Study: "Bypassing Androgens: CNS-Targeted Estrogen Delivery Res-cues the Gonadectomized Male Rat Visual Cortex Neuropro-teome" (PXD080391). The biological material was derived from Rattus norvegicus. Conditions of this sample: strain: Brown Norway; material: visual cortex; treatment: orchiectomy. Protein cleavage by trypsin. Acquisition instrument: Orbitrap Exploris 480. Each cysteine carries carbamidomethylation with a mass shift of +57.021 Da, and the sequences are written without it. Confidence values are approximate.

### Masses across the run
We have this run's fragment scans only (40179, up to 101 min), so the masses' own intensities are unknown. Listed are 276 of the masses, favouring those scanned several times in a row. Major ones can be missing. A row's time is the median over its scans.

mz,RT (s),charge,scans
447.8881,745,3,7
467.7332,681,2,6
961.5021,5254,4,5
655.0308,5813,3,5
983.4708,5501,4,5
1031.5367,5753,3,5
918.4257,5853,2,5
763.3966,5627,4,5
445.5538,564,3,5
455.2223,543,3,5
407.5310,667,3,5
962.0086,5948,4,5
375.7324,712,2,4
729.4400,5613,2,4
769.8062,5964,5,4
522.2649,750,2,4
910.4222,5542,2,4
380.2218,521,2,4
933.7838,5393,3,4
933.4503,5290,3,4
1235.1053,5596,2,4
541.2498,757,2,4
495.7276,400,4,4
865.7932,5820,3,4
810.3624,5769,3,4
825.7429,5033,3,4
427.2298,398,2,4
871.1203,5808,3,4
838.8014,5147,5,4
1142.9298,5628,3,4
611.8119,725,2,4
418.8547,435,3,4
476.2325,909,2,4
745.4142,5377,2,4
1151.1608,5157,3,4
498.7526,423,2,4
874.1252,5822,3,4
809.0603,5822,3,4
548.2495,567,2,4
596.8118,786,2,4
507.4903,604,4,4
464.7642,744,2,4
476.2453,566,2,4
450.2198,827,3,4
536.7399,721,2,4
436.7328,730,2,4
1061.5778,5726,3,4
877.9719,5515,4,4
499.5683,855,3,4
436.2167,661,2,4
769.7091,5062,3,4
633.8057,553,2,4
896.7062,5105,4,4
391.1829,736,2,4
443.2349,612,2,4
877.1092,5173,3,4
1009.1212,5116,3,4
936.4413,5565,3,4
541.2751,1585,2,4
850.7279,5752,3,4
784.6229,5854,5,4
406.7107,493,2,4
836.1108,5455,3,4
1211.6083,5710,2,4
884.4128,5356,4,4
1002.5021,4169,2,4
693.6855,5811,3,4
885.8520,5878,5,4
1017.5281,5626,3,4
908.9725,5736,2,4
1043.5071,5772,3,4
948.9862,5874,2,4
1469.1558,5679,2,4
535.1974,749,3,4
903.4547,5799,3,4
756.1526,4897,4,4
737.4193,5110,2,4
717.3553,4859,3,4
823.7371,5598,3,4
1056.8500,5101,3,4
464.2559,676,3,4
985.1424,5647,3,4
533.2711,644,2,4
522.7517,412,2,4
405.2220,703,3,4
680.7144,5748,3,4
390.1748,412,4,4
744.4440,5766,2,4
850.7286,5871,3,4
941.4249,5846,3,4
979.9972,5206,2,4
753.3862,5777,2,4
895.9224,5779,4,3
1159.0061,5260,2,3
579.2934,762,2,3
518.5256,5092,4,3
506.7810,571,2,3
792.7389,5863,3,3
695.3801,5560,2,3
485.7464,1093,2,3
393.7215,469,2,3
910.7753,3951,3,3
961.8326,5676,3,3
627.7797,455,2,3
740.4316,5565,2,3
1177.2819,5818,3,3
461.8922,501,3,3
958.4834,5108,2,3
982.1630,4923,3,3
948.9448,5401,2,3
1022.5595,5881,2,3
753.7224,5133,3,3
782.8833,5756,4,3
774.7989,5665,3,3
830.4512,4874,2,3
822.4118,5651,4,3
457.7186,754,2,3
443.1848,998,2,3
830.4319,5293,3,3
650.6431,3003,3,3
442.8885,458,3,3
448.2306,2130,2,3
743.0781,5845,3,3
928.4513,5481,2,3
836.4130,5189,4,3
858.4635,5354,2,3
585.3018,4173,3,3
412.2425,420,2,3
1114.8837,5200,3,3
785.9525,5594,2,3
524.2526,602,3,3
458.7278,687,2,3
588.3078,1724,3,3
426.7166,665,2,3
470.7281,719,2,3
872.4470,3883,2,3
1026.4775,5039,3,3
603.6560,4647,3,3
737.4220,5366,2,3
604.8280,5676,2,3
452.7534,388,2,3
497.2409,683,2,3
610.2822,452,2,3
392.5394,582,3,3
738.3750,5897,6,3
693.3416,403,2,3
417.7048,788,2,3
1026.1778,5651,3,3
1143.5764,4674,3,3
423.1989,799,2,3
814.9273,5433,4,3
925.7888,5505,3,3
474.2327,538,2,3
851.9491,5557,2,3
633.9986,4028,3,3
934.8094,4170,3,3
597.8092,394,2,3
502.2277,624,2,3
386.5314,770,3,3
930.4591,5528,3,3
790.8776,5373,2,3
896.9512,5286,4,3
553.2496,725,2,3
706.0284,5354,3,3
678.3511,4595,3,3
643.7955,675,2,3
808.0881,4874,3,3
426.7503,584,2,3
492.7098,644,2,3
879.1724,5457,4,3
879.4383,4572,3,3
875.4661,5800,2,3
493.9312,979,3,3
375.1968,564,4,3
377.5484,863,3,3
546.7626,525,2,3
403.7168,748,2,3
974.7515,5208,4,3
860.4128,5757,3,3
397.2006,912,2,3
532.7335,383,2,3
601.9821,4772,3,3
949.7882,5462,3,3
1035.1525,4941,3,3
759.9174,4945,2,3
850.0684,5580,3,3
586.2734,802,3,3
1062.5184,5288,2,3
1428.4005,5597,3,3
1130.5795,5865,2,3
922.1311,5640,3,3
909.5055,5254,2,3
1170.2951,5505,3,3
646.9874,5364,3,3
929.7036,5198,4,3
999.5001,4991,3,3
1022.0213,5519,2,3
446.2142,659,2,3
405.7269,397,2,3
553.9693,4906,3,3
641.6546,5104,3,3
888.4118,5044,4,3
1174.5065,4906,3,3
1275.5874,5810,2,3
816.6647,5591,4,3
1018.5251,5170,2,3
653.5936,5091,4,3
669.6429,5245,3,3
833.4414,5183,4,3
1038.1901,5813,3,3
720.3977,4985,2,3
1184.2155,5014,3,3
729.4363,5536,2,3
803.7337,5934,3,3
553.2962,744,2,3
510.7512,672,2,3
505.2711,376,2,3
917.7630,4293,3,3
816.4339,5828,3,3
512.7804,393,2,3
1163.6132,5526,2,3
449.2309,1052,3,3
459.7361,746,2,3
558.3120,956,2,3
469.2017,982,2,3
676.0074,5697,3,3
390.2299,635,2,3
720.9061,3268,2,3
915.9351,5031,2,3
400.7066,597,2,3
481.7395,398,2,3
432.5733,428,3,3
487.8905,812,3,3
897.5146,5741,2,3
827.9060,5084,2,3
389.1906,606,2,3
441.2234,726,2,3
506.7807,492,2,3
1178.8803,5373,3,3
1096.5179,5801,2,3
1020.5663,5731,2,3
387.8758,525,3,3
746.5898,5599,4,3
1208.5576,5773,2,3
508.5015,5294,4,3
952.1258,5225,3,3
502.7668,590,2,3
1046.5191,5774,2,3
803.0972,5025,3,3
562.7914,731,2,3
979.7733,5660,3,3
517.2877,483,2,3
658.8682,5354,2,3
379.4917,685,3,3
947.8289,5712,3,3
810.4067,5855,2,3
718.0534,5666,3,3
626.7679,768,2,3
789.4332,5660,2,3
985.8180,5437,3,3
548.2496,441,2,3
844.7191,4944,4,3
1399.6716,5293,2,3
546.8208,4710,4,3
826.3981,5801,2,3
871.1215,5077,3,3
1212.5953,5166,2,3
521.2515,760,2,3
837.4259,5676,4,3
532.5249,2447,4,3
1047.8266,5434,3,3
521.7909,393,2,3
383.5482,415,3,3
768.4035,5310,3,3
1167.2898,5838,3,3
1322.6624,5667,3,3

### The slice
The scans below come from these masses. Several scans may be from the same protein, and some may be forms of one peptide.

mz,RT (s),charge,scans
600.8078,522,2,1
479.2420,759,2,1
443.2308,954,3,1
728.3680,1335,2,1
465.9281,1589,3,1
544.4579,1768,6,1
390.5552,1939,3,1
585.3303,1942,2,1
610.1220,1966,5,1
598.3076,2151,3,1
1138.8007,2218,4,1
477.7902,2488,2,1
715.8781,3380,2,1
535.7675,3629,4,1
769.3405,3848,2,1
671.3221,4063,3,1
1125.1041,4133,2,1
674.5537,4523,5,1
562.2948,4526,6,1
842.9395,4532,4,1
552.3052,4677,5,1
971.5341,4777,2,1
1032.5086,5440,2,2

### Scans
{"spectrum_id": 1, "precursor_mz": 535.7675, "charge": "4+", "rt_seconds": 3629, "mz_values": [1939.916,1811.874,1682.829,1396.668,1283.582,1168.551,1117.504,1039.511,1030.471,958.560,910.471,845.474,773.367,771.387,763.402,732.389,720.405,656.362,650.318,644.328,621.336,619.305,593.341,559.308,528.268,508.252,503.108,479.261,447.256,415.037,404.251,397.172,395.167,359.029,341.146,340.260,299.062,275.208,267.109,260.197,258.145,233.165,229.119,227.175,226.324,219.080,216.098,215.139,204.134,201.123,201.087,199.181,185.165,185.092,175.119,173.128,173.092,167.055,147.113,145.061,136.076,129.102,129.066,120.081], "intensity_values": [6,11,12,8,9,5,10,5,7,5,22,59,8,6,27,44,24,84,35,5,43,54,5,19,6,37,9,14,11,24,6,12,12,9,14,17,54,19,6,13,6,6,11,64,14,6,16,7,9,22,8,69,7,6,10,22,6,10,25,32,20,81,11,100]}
Best match: ISGAEGTKLDEEFLDMEKK
Est. probability: 0.99
Alternative assignments: none
Source protein: Endophilin-A3 (Sh3gl3, O35180)
Peak identities: 120.081 imm(F); 129.102 y1-18; 147.113 y1; 173.128 a2; 201.123 b2; 216.098 SGA internal; 258.145 b3; 275.208 y2; 404.251 y3; 650.318 y5; 763.402 y6; 910.471 y7; 1039.511 y8; 1168.551 y9; 1283.582 y10; 1396.668 y11; 1682.829 y14; 1811.874 y15; 1939.916 y17
Looks chimeric with: HEQILVLDPPSDLK (3+, m/z 535.29): 260.197 y2; 267.109 b2; 395.167 b3; 508.252 b4; 559.308 y5; 621.336 b5; 656.362 y6; 720.405 b6; 771.387 y7

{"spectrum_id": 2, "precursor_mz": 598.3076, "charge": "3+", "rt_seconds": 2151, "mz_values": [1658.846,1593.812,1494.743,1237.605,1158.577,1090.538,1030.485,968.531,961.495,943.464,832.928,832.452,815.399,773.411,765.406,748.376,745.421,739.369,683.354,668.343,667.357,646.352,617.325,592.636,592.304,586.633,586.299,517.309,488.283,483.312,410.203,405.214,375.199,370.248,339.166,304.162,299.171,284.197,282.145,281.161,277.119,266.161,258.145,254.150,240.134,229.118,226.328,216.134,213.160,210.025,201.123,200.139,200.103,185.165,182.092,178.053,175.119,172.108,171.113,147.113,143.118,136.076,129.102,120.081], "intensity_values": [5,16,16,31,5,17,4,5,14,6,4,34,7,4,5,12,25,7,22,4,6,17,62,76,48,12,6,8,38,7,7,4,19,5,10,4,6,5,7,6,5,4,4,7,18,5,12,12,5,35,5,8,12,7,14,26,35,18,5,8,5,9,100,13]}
Best match: QAVEKFEESKELAER
Est. probability: 0.99
Alternative assignments: none
Source protein: Endophilin-A3 (Sh3gl3, O35180)
Peak identities: 120.081 imm(F); 143.118 AV-28 internal; 171.113 AV internal; 172.108 a2; 175.119 y1; 182.092 b2-18; 200.103 b2; 201.123 VE-28 internal; 216.134 SK internal; 229.118 VE internal; 240.134 EK-18 internal; 258.145 EK internal; 277.119 FE internal; 281.161 b3-18; 282.145 b3-17; 299.171 b3; 304.162 y2; 375.199 y3; 405.214 EKF internal; 410.203 b4-18; 488.283 y4; 592.304 prec-18^3; 592.636 prec-17^3; 617.325 y5; 683.354 y11^2; 739.369 y12-17^2; 745.421 y6; 815.399 b7-17; 832.452 y7; 832.928 y14^2; 961.495 y8; 1030.485 b9-18; 1090.538 y9; 1158.577 b10-18; 1237.605 y10; 1494.743 y12; 1593.812 y13

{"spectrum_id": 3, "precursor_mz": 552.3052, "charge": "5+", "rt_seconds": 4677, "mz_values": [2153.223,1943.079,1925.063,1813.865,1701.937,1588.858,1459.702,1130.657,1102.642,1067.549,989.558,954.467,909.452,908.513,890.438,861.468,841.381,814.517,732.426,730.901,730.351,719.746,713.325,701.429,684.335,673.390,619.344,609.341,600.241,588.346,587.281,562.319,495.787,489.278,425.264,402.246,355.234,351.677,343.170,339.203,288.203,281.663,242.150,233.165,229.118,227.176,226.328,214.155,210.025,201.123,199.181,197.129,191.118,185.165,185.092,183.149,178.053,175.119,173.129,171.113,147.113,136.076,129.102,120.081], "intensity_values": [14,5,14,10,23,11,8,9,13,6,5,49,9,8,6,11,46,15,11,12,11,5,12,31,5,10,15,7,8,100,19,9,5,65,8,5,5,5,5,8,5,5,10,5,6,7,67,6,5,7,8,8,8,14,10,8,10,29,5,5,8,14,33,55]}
Best match: QTFIDPLQLLQDKDLKEIGHHLR
Est. probability: 0.99
Alternative assignments: none
Source protein: Endophilin-A3 (Sh3gl3, O35180)
Peak identities: 120.081 imm(F); 175.119 y1; 281.663 y4^2; 288.203 y2; 339.203 PLQ internal; 355.234 LQL internal; 425.264 y3; 562.319 y4; 587.281 b5-18; 609.341 y10^2; 619.344 y5; 673.390 y11^2; 684.335 b6-18; 730.901 y12^2; 732.426 y6; 861.468 y7; 989.558 y8; 1102.642 y9; 1588.858 y13; 1701.937 y14; 1925.063 y16-18; 1943.079 y16; 2153.223 y18

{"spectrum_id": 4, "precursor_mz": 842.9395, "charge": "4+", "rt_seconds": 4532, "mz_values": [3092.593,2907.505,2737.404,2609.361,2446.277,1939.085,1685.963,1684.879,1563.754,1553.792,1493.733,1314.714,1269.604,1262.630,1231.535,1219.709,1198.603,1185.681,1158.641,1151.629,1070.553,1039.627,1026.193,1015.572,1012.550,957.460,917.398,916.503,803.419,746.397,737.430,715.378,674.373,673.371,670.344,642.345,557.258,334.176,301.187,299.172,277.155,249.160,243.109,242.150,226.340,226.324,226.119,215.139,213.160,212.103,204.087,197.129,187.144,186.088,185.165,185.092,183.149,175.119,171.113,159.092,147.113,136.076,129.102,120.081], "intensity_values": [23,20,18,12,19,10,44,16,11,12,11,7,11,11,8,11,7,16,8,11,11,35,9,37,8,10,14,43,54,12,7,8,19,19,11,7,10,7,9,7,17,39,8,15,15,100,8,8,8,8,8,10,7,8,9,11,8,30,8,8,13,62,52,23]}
Best match: YLGQGLQYGSFTDLRHPTDLLSHPLPMRR
Est. probability: 0.90
Alternative assignments: none
Source protein: a variant or close relative of Protein bassoon (Bsn, O88778)
Peak identities: 120.081 imm(F); 136.076 imm(Y); 175.119 y1; 243.109 GQG internal; 249.160 a2; 277.155 b2; 299.172 LGQ internal; 334.176 b3; 1151.629 y19^2; 1219.709 y10; 1684.879 prec^2; 1939.085 y16; 2446.277 y21; 2609.361 y22; 2737.404 y23; 2907.505 b26; 3092.593 y27

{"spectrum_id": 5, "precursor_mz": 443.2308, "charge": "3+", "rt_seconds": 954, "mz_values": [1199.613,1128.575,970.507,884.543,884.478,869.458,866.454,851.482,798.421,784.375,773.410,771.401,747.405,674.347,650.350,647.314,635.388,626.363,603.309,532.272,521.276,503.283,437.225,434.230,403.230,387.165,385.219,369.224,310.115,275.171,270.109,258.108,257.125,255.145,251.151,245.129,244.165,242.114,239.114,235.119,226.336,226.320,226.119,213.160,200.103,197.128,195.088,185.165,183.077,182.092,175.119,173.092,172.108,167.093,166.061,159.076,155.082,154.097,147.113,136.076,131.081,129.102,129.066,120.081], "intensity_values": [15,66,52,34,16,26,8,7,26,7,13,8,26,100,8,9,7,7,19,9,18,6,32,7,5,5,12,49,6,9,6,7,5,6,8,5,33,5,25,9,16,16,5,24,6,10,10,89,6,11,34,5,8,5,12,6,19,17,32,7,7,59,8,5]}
Best match: QASATAPGRESPR
Est. probability: 0.90
Alternative assignments: none
Source protein: Protein bassoon (Bsn, O88778)
Peak identities: 172.108 a2; 175.119 y1; 182.092 b2-18; 183.077 b2-17; 200.103 b2; 226.119 APG internal; 255.145 y2-17; 270.109 b3-17; 437.225 prec-18^3; 521.276 y10^2; 798.421 y7; 869.458 y8; 970.507 y9; 1128.575 y11; 1199.613 y12

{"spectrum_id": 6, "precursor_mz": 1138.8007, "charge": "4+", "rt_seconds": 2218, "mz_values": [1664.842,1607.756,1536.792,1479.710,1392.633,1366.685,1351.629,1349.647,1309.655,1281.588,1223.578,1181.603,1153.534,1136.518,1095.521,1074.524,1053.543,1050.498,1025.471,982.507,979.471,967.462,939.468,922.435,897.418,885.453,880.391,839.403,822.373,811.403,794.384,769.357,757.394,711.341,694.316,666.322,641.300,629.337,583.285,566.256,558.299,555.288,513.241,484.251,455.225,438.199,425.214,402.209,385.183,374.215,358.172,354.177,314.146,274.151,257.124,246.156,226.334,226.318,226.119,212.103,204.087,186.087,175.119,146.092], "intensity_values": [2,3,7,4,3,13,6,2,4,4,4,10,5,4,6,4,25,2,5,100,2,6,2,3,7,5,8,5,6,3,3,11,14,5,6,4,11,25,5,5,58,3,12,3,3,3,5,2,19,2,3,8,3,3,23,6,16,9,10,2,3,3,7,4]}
Best match: QPQTQQQQQQQQQQQQQQQQQQQQGLGQQAPQQAPSQAR
Est. probability: 0.99
Alternative assignments: none
Source protein: a variant or close relative of Protein bassoon (Bsn, O88778)
Peak identities: 175.119 y1; 186.087 QG internal; 226.119 b2; 246.156 y2; 257.124 QQ internal; 314.146 QQG internal; 354.177 b3; 358.172 QTQ internal; 374.215 y3; 385.183 QQQ internal; 425.214 QQAP internal; 438.199 b4-17; 455.225 b4; 513.241 QQQQ internal; 555.288 a5; 558.299 y5; 566.256 b5-17; 583.285 b5; 629.337 y6; 694.316 b6-17; 711.341 b6; 757.394 y7; 811.403 a7; 822.373 b7-17; 839.403 b7; 885.453 y8; 939.468 a8; 967.462 b8; 982.507 y9; 1053.543 y10; 1095.521 b9; 1181.603 y11; 1223.578 b10; 1309.655 y12; 1349.647 y13-17; 1351.629 b11; 1366.685 y13; 1536.792 y15; 1607.756 b13; 1664.842 y16

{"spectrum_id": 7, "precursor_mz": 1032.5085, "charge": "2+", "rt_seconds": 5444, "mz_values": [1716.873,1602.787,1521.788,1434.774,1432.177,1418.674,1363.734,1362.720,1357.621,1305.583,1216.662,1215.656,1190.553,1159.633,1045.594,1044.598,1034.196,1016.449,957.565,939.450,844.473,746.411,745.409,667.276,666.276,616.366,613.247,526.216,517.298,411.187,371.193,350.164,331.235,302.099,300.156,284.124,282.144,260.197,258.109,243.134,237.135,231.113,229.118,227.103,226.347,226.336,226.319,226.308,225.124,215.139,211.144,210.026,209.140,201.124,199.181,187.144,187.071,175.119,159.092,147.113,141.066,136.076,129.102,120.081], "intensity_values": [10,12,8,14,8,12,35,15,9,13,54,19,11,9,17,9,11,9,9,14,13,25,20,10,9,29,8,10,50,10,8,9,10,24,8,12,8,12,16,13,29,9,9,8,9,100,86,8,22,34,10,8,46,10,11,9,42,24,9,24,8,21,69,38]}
Best match: ELGEDSAFGNSLVEVGEALK
Est. probability: 0.99
Alternative assignments: none
Source protein: Endophilin-A3 (Sh3gl3, O35180)
Peak identities: 120.081 imm(F); 129.102 y1-18; 147.113 y1; 215.139 a2; 225.124 b2-18; 243.134 b2; 258.109 GEA internal; 260.197 y2; 282.144 b3-18; 300.156 b3; 302.099 GED internal; 331.235 y3; 371.193 GEAL internal; 411.187 b4-18; 517.298 y5; 526.216 b5-18; 613.247 b6-18; 616.366 y6; 745.409 y7; 844.473 y8; 957.565 y9; 1044.598 y10; 1215.656 y12; 1362.720 y13

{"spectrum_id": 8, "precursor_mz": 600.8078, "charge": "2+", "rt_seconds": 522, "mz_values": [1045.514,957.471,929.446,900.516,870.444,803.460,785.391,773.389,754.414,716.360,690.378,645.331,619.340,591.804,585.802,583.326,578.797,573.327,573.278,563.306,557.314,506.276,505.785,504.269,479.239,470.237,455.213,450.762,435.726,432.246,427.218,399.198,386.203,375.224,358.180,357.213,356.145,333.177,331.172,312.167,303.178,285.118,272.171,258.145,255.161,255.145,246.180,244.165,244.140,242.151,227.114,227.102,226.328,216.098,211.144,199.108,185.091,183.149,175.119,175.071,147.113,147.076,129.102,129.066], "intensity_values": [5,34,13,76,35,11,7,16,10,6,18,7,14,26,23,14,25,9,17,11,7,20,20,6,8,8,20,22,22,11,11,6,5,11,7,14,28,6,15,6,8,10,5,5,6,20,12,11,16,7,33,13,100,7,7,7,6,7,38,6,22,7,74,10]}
Best match: SRSPGATQSGPR
Est. probability: 0.99
Alternative assignments: none
Source protein: Protein bassoon (Bsn, O88778)
Peak identities: 175.119 y1; 227.114 b2-17; 244.140 b2; 255.145 y2-17; 272.171 y2; 303.178 a3; 312.167 y3-17; 331.172 b3; 399.198 y4-17; 435.726 y9^2; 470.237 y10-18^2; 479.239 y10^2; 591.804 prec-18^2; 645.331 y6; 716.360 y7; 773.389 y8; 785.391 b8; 870.444 y9; 929.446 b10; 957.471 y10

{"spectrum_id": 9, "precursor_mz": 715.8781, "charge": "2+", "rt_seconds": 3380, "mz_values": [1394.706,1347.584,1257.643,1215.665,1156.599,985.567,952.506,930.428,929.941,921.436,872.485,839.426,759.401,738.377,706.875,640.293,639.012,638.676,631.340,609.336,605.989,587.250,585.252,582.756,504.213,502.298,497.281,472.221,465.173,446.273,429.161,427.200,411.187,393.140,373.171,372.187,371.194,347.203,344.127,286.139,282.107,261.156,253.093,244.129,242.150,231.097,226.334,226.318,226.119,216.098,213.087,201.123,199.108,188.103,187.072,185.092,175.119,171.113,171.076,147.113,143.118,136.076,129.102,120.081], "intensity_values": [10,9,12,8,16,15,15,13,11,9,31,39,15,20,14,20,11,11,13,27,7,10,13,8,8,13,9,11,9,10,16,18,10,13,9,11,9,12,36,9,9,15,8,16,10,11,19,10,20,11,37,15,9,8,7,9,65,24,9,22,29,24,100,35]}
Best match: QSTEILQELQNK
Est. probability: 0.99
Alternative assignments: none
Source protein: Endophilin-A3 (Sh3gl3, O35180)
Peak identities: 129.102 y1-18; 147.113 y1; 188.103 a2; 216.098 b2; 244.129 y2-17; 261.156 y2; 371.194 y6-18^2; 372.187 y3-17; 429.161 b4-17; 502.298 y4; 631.340 y5; 706.875 prec-18^2; 759.401 y6; 872.485 y7; 985.567 y8; 1215.665 y10
Looks chimeric with: VADPDHDHTGFLTEYVATR (3+, m/z 715.34): 171.113 b2; 175.119 y1; 286.139 b3; 347.203 y3; 446.273 y4; 609.336 y5; 738.377 y6; 839.426 y7; 952.506 y8; 1156.599 y10; 1257.643 y11; 1394.706 y12

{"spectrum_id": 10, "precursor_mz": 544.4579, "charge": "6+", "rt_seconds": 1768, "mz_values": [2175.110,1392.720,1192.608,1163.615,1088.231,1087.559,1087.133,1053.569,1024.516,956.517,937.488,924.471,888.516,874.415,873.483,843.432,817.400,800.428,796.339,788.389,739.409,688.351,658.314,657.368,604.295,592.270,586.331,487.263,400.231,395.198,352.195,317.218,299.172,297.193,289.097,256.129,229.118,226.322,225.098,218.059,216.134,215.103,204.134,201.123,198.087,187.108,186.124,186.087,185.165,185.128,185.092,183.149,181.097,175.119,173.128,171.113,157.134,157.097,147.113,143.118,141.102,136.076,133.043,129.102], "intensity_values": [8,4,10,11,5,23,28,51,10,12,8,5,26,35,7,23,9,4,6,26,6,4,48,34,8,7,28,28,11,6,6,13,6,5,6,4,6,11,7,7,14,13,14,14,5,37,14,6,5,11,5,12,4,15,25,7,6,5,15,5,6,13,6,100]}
Best match: SKSQQQLHSPALSPAHSPAKQPLGKPEQER
Est. probability: 0.90
Alternative assignments: none
Source protein: Protein bassoon (Bsn, O88778)
Peak identities: 175.119 y1; 216.134 b2; 256.129 SPA internal; 297.193 PAK internal; 658.314 y5; 688.351 b13-17^2; 739.409 y13^2; 800.428 b7; 843.432 y7; 937.488 b8; 956.517 y8; 1024.516 b9; 1053.569 y9; 1163.615 y10-18; 1192.608 b11; 1392.720 b13

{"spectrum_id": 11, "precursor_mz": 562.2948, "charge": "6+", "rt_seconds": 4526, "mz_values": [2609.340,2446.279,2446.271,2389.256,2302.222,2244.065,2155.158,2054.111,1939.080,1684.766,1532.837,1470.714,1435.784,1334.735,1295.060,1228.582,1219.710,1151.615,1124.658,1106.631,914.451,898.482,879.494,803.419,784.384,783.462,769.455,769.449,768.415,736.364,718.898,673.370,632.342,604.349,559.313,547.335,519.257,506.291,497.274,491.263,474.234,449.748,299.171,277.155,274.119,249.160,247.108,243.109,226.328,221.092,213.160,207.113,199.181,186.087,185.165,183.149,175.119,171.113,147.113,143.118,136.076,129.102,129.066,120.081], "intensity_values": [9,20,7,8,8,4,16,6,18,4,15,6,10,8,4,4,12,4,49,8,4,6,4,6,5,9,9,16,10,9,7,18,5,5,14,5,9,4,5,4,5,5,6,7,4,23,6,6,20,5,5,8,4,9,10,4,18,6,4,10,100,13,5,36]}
Same neutral mass as scan 4, at another charge and at about the same time. Shared peaks include scan 4's b2, y1, y10, y16, y19^2, y21 and y22.
Best match: YLGQGLQYGSFTDLRHPTDLLSHPLPMRR
Est. probability: 0.99
Alternative assignments: none
Source protein: a variant or close relative of Protein bassoon (Bsn, O88778)
Peak identities: 120.081 imm(F); 136.076 imm(Y); 143.118 LG-28 internal; 171.113 LG internal; 175.119 y1; 186.087 GQ internal; 221.092 YG internal; 243.109 GQG internal; 249.160 a2; 277.155 b2; 299.171 LGQ internal; 491.263 a5; 497.274 y8^2; 519.257 b5; 559.313 y4; 604.349 a6; 632.342 b6; 769.449 y6; 1106.631 y9; 1151.615 y19^2; 1219.710 y10; 1334.735 y11; 1435.784 y12; 1532.837 y13; 1939.080 y16; 2054.111 y17; 2155.158 y18; 2302.222 y19; 2389.256 y20; 2446.279 y21; 2609.340 y22

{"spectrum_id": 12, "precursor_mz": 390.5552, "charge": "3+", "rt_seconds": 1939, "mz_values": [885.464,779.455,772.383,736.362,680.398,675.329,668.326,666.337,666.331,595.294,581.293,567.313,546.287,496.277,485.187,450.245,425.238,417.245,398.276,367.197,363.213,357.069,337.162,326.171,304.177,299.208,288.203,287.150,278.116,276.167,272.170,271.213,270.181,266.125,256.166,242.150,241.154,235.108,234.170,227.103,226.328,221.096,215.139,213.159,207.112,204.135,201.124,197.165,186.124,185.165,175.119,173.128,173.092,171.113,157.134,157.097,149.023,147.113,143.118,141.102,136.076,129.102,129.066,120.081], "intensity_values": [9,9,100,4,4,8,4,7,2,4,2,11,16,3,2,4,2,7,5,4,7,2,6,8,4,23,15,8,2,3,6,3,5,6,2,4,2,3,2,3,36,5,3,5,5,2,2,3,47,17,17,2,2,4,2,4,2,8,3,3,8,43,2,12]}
Best match: VGKIPEEEIR
Est. probability: 0.99
Alternative assignments: none
Source protein: Endophilin-A3 (Sh3gl3, O35180)
Peak identities: 129.102 a2; 157.097 b2; 175.119 y1; 186.124 GK internal; 227.103 PE internal; 288.203 y2; 299.208 GKI internal; 304.177 b6-17^2; 398.276 b4; 417.245 y3; 485.187 PEEE internal; 546.287 y4; 675.329 y5; 772.383 y6; 885.464 y7
Looks chimeric with: HQALQAEIAGHEPR (4+, m/z 389.95): 266.125 b2; 272.170 y2; 337.162 b3; 450.245 b4; 595.294 y5; 666.331 y6

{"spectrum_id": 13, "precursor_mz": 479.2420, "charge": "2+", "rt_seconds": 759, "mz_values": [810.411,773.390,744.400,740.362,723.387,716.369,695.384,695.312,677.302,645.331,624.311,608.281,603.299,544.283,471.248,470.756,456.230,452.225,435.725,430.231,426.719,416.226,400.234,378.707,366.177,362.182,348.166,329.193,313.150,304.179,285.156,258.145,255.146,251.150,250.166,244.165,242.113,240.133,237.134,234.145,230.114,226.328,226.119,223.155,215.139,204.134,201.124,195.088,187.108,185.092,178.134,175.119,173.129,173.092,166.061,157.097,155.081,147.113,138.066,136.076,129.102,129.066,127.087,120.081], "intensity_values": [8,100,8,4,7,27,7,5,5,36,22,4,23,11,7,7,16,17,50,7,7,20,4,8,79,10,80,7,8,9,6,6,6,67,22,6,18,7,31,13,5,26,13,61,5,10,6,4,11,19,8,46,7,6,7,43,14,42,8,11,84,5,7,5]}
Compared with scan 8, the neutral mass is about 243.13 Da lighter. The peaks in common include that scan's y1, y6, y7, y8 and y9^2.
Best match: SPGATQSGPR
Est. probability: 0.99
Alternative assignments: none
Source protein: Protein bassoon (Bsn, O88778)
Peak identities: 157.097 a2; 175.119 y1; 185.092 b2; 226.119 PGA internal; 230.114 GAT internal; 242.113 b3; 255.146 y2-17; 285.156 a4; 313.150 b4; 329.193 y3; 416.226 y4; 426.719 y9-18^2; 435.725 y9^2; 544.283 y5; 645.331 y6; 716.369 y7; 773.390 y8
Looks chimeric with: HLENNSHFGSHR (3+, m/z 478.89): 251.150 b2; 456.230 y4; 603.299 y5; 608.281 b5; 695.312 b6; 740.362 y6

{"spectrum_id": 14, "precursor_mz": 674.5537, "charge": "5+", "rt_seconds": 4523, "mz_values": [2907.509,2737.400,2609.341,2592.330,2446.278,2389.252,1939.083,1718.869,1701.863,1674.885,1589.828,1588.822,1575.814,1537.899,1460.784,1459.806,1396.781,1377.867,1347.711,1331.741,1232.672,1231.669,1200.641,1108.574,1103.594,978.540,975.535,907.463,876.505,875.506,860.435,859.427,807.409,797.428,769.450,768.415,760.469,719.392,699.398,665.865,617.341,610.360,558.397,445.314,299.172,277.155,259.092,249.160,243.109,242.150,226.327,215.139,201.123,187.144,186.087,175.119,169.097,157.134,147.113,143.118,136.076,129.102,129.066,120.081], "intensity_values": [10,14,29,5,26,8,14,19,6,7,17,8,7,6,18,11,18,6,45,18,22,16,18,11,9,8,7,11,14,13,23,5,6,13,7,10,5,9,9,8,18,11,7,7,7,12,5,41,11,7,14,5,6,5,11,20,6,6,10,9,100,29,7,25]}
Same neutral mass as scan 4, at another charge and at about the same time. The peaks in common include that scan's b2, y1, y16, y21, y22 and y23.
Best match: YLGQGLQYGSFTDLRHPTDLLSHPLPMRR
Est. probability: 0.90
Alternative assignments: none
Source protein: a variant or close relative of Protein bassoon (Bsn, O88778)
Peak identities: 120.081 imm(F); 136.076 imm(Y); 175.119 y1; 243.109 GQG internal; 249.160 a2; 277.155 b2; 299.172 LGQ internal; 610.360 y10^2; 769.450 y6; 975.535 y8-18; 1588.822 b28-18^2; 1939.083 y16; 2389.252 y20; 2446.278 y21; 2592.330 y22-17; 2609.341 y22; 2737.400 y23

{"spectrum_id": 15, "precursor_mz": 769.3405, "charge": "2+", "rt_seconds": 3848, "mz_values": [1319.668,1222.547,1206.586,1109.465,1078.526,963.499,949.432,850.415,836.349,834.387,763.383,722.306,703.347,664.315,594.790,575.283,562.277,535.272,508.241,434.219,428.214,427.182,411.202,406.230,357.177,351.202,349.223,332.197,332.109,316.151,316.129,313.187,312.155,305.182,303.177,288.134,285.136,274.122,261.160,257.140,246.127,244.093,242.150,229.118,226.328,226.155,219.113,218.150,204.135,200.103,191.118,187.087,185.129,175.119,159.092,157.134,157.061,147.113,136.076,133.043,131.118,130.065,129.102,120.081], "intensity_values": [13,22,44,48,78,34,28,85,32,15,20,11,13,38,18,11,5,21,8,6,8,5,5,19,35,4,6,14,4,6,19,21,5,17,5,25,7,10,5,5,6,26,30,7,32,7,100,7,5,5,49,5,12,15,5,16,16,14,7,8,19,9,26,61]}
Best match: EWLCLNCQMQR
Est. probability: 0.99
Alternative assignments: none
Source protein: Protein bassoon (Bsn, O88778) (or a close relative)
Peak identities: 133.043 imm(C(cam)); 159.092 imm(W); 175.119 y1; 288.134 a2; 303.177 y2; 316.129 b2; 411.202 b3-18; 434.219 y3; 562.277 y4; 722.306 y5; 836.349 y6; 949.432 y7; 1109.465 y8; 1222.547 y9

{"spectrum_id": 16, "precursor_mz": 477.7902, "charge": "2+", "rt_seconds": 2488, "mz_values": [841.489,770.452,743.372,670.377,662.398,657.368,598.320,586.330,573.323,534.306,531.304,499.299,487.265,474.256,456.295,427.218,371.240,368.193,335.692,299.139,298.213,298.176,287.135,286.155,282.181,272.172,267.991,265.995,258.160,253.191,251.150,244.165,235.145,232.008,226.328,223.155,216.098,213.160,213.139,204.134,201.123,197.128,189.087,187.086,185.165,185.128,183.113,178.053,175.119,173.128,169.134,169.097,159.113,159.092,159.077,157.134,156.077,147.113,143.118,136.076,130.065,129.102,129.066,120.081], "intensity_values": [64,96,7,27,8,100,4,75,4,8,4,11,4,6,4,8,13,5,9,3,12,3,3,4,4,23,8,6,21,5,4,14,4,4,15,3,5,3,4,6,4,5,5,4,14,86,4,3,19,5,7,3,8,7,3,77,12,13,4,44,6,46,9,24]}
Best match: IALASQVPR
Est. probability: 0.99
Alternative assignments: none
Source protein: Endophilin-A3 (Sh3gl3, O35180)
Peak identities: 157.134 a2; 159.077 AS internal; 169.134 VP-28 internal; 175.119 y1; 185.128 b2; 197.128 VP internal; 216.098 SQ internal; 272.172 y2; 287.135 ASQ internal; 298.213 b3; 371.240 y3; 499.299 y4; 586.330 y5; 657.368 y6; 770.452 y7; 841.489 y8

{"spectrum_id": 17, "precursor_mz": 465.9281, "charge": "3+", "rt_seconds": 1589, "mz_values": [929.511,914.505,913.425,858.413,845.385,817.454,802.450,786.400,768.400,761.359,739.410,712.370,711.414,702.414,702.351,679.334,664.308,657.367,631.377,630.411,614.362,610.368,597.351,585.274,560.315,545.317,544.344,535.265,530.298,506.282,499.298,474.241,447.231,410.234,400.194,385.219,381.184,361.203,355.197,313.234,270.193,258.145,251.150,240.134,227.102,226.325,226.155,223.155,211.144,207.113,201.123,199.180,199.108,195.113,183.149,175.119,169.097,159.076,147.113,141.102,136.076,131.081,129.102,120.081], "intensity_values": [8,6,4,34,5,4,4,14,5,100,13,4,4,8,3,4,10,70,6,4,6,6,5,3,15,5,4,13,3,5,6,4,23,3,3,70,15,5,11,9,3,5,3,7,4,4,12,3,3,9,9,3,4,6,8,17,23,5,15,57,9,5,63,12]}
Best match: RLDPKEPLGSQR
Est. probability: 0.99
Alternative assignments: none
Source protein: Protein bassoon (Bsn, O88778)
Peak identities: 175.119 y1; 240.134 LGS-18 internal; 258.145 LGS internal; 270.193 b2; 355.197 PKE internal; 361.203 b6-18^2; 385.219 b3; 447.231 y4; 506.282 y9^2; 560.315 y5; 610.368 b5; 657.367 y6; 711.414 a6; 739.410 b6; 768.400 y7-18; 914.505 y8
Looks chimeric with: APPESLCR (2+, m/z 465.23): 169.097 b2; 535.265 y4; 664.308 y5; 761.359 y6; 858.413 y7

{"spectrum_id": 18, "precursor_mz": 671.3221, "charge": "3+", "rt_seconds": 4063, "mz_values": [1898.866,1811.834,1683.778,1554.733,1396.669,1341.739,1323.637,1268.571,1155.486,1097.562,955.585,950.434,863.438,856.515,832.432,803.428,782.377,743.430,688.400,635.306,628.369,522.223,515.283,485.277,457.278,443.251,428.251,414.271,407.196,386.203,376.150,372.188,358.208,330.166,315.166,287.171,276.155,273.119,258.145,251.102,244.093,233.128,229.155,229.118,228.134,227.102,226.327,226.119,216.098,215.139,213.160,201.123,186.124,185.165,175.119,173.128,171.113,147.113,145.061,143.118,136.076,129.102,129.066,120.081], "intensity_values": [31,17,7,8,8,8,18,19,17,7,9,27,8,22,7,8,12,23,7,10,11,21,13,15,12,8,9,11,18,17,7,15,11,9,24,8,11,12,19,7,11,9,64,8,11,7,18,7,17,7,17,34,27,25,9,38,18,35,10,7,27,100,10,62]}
Against scan 1, this peptide measures about 128.10 Da lighter. Recurring here: scan 1's b2, b3 and y1. Shifted by that mass: that scan's y3 to 276.155 (y2 here), y5 to 522.223 (y4 here), y6 to 635.306 (y5 here), y7 to 782.377 (y6 here), y10 to 1155.486 (y9 here).
Best match: ISGAEGTKLDEEFLDMEK
Est. probability: 0.99
Alternative assignments: none
Source protein: Endophilin-A3 (Sh3gl3, O35180)
Peak identities: 120.081 imm(F); 129.102 y1-18; 147.113 y1; 173.128 a2; 201.123 b2; 216.098 SGA internal; 258.145 b3; 276.155 y2; 287.171 GTK internal; 407.196 y3; 522.223 y4; 635.306 y5; 782.377 y6; 1155.486 y9; 1268.571 y10; 1396.669 y11; 1554.733 y13; 1683.778 y14; 1811.834 y16; 1898.866 y17
Looks chimeric with: LGGSAVISLEGKPL (2+, m/z 670.89): 171.113 b2; 228.134 b3; 229.155 y2; 315.166 b4; 386.203 b5; 414.271 y4; 743.430 y7; 856.515 y8; 955.585 y9

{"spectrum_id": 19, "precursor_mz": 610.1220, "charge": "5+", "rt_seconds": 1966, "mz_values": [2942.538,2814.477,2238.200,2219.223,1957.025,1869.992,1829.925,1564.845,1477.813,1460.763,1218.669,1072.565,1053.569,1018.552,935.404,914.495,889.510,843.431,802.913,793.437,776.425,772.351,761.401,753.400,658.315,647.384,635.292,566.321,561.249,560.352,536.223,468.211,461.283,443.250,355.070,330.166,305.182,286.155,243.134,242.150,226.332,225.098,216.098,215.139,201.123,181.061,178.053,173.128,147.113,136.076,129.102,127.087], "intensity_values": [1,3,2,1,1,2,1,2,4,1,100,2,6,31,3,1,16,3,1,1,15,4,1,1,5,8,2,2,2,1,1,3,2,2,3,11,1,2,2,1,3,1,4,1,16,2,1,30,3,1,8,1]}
Against scan 10, the neutral mass is about 215.13 Da lighter. Recurring here: scan 10's y5, y7 and y9.
Best match: SQQQLHSPALSPAHSPAKQPLGKPEQER
Est. probability: 0.90
Alternative assignments: none
Source protein: Protein bassoon (Bsn, O88778)
Peak identities: 216.098 b2; 658.315 y5; 843.431 y7; 1053.569 y9; 1477.813 y13; 1564.845 y14; 1869.992 y17; 1957.025 y18; 2238.200 y21; 2814.477 y26-17; 2942.538 y27-17

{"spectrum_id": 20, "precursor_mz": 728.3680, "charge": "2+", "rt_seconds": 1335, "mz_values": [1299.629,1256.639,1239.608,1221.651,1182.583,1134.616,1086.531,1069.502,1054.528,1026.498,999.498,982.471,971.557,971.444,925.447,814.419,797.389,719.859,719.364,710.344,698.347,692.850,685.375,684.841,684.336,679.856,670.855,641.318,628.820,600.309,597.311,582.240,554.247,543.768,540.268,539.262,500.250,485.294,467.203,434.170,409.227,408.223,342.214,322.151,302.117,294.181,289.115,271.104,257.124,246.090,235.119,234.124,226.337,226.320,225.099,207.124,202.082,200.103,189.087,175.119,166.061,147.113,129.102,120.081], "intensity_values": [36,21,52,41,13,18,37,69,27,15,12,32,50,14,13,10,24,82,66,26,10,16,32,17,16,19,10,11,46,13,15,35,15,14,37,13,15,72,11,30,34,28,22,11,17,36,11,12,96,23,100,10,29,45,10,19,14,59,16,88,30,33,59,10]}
Best match: AQGLSGQEAEGPRR
Est. probability: 0.99
Alternative assignments: none
Source protein: Protein bassoon (Bsn, O88778)
Peak identities: 175.119 y1; 200.103 b2; 257.124 b3; 485.294 y4; 500.250 y9^2; 543.768 y10^2; 597.311 y5-17; 600.309 y11^2; 628.820 y12^2; 641.318 b13^2; 684.336 y13-17^2; 684.841 y13-17^2 isotope; 685.375 y6; 692.850 y13^2; 719.364 prec-18^2; 719.859 prec-17^2; 797.389 y7-17; 814.419 y7; 925.447 y8-17; 971.444 b10; 982.471 y9-17; 999.498 y9; 1069.502 y10-17; 1086.531 y10; 1182.583 y11-17; 1239.608 y12-17; 1256.639 y12

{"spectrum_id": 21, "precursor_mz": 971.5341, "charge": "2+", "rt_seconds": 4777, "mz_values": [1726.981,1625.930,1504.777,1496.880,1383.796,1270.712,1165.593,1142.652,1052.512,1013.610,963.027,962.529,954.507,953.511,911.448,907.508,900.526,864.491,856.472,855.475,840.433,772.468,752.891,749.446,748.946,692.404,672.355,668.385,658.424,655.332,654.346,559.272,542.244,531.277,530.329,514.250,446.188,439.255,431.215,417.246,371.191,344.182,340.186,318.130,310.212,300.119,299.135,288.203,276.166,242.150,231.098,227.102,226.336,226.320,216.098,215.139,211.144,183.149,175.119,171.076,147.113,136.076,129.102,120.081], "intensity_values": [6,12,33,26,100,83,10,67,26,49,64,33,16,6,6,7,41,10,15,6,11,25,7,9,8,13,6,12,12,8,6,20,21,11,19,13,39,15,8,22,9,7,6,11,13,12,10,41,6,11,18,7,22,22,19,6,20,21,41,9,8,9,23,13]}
Relative to scan 9, the neutral mass is about 511.31 Da heavier. Recurring here: that scan's b2. Moved by the same mass: that scan's y1 to 658.424 (y5 here), y2 to 772.468 (y6 here), y4 to 1013.610 (y8 here), y5 to 1142.652 (y9 here), y6 to 1270.712 (y10 here).
Best match: QSTEILQELQNKLELR
Est. probability: 0.99
Alternative assignments: none
Source protein: Endophilin-A3 (Sh3gl3, O35180)
Peak identities: 175.119 y1; 216.098 b2; 231.098 TE internal; 242.150 LQ internal; 288.203 y2; 299.135 b3-18; 300.119 b3-17; 318.130 STE internal; 344.182 TEI internal; 371.191 LQE internal; 417.246 y3; 431.215 STEI internal; 446.188 b4; 530.329 y4; 531.277 a5; 542.244 b5-17; 559.272 b5; 654.346 b6-18; 655.332 b6-17; 658.424 y5; 672.355 b6; 692.404 y11^2; 748.946 y12^2; 749.446 y12^2 isotope; 772.468 y6; 855.475 y14-17^2; 900.526 y7; 907.508 y15^2; 911.448 b8-18; 962.529 prec-18^2; 963.027 prec-17^2; 1013.610 y8; 1142.652 y9; 1270.712 y10; 1383.796 y11; 1496.880 y12; 1625.930 y13; 1726.981 y14

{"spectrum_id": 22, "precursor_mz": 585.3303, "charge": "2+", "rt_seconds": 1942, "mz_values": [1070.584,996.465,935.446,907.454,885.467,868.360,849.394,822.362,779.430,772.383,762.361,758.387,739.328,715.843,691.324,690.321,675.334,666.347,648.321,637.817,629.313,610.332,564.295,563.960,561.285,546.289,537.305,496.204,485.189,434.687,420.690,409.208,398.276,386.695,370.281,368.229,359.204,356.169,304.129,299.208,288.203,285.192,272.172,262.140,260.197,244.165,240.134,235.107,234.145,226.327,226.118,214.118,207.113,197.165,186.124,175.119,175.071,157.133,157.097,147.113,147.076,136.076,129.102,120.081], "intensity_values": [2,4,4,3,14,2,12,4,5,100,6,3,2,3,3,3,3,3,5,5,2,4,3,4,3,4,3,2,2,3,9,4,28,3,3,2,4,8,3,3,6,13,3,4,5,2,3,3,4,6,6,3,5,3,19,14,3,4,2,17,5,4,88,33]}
Same neutral mass as scan 12, at another charge and at about the same time. Recurring here: scan 12's b2, b4, y1, y2, y4, y5, y6 and y7.
Best match: VGKIPEEEIR
Est. probability: 0.99
Alternative assignments: none
Source protein: Endophilin-A3 (Sh3gl3, O35180)
Peak identities: 129.102 a2; 157.097 b2; 175.119 y1; 186.124 GK internal; 285.192 b3; 288.203 y2; 299.208 GKI internal; 370.281 a4; 386.695 y6^2; 398.276 b4; 485.189 PEEE internal; 546.289 y4; 675.334 y5; 772.383 y6; 885.467 y7; 1070.584 y9

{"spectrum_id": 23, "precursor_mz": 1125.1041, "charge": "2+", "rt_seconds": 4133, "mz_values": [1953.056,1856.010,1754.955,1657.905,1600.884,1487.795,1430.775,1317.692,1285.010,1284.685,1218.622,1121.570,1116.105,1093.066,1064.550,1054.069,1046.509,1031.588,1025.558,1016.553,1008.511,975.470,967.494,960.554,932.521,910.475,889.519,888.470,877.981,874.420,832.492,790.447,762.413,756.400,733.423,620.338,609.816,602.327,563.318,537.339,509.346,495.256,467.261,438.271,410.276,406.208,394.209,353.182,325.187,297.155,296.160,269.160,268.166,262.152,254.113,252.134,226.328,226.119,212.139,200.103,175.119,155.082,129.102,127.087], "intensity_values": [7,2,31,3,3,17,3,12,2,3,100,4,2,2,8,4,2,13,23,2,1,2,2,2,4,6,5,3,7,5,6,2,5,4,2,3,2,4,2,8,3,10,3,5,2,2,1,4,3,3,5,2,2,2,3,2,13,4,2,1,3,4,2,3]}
Best match: AAGPPTPGLGLVPGPGPGPGPGSVSR
Est. probability: 0.99
Alternative assignments: none
Source protein: Protein bassoon (Bsn, O88778)
Peak identities: 127.087 GP-28 internal; 155.082 GP internal; 175.119 y1; 200.103 b3; 226.119 AGP internal; 252.134 GPP internal; 262.152 y2; 268.166 PGL internal; 269.160 a4; 296.160 PPT internal; 297.155 b4; 325.187 PGLG internal; 353.182 GPPT internal; 394.209 b5; 406.208 PGPGP internal; 438.271 PGLGL internal; 467.261 a6; 495.256 b6; 537.339 PGLGLV internal; 563.318 PPTPGL internal; 602.327 y6; 609.816 y14^2; 756.400 y8; 762.413 b9; 877.981 y20^2; 910.475 y10; 932.521 b11; 967.494 y11; 1016.553 y23-18^2; 1025.558 y23^2; 1031.588 b12; 1054.069 y24^2; 1064.550 y12; 1116.105 prec-18^2; 1121.570 y13; 1218.622 y14; 1317.692 y15; 1430.775 y16; 1487.795 y17; 1600.884 y18; 1657.905 y19; 1754.955 y20; 1856.010 y21; 1953.056 y22

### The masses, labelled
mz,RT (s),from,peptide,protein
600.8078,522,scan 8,SRSPGATQSGPR,Bsn
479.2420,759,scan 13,SPGATQSGPR,Bsn
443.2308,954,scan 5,QASATAPGRESPR,Bsn
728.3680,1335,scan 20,AQGLSGQEAEGPRR,Bsn
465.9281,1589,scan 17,RLDPKEPLGSQR,Bsn
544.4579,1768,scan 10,SKSQQQLHSPALSPAHSPAKQPLGKPEQER,Bsn
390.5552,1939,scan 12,VGKIPEEEIR,Sh3gl3
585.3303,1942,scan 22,VGKIPEEEIR,Sh3gl3
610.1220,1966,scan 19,SQQQLHSPALSPAHSPAKQPLGKPEQER,Bsn
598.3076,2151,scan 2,QAVEKFEESKELAER,Sh3gl3
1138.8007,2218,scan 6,QPQTQQQQQQQQQQQQQQQQQQQQGLGQQAPQQAPSQAR,a variant or close relative of Bsn
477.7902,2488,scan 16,IALASQVPR,Sh3gl3
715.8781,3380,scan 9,QSTEILQELQNK,Sh3gl3
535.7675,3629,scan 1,ISGAEGTKLDEEFLDMEKK,Sh3gl3
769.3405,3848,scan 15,EWLCLNCQMQR,Bsn (or a close relative)
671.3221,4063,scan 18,ISGAEGTKLDEEFLDMEK,Sh3gl3
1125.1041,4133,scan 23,AAGPPTPGLGLVPGPGPGPGPGSVSR,Bsn
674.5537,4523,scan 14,YLGQGLQYGSFTDLRHPTDLLSHPLPMRR,a variant or close relative of Bsn
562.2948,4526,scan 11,YLGQGLQYGSFTDLRHPTDLLSHPLPMRR,a variant or close relative of Bsn
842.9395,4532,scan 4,YLGQGLQYGSFTDLRHPTDLLSHPLPMRR,a variant or close relative of Bsn
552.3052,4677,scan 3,QTFIDPLQLLQDKDLKEIGHHLR,Sh3gl3
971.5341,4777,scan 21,QSTEILQELQNKLELR,Sh3gl3
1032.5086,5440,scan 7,ELGEDSAFGNSLVEVGEALK,Sh3gl3

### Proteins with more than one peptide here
- Scans 1, 2, 3, 7, 9, 12, 16, 18, 21 and 22: 9 peptides of Endophilin-A3 (Sh3gl3, O35180). These scans cover residues 21-39, 103-122, 137-159, 175-199 and 228-252 of its 347 residues.
- Scans 4, 5, 6, 8, 10, 11, 13, 14, 15, 17, 19, 20 and 23: 11 peptides of Protein bassoon (Bsn, O88778) or of its close relatives.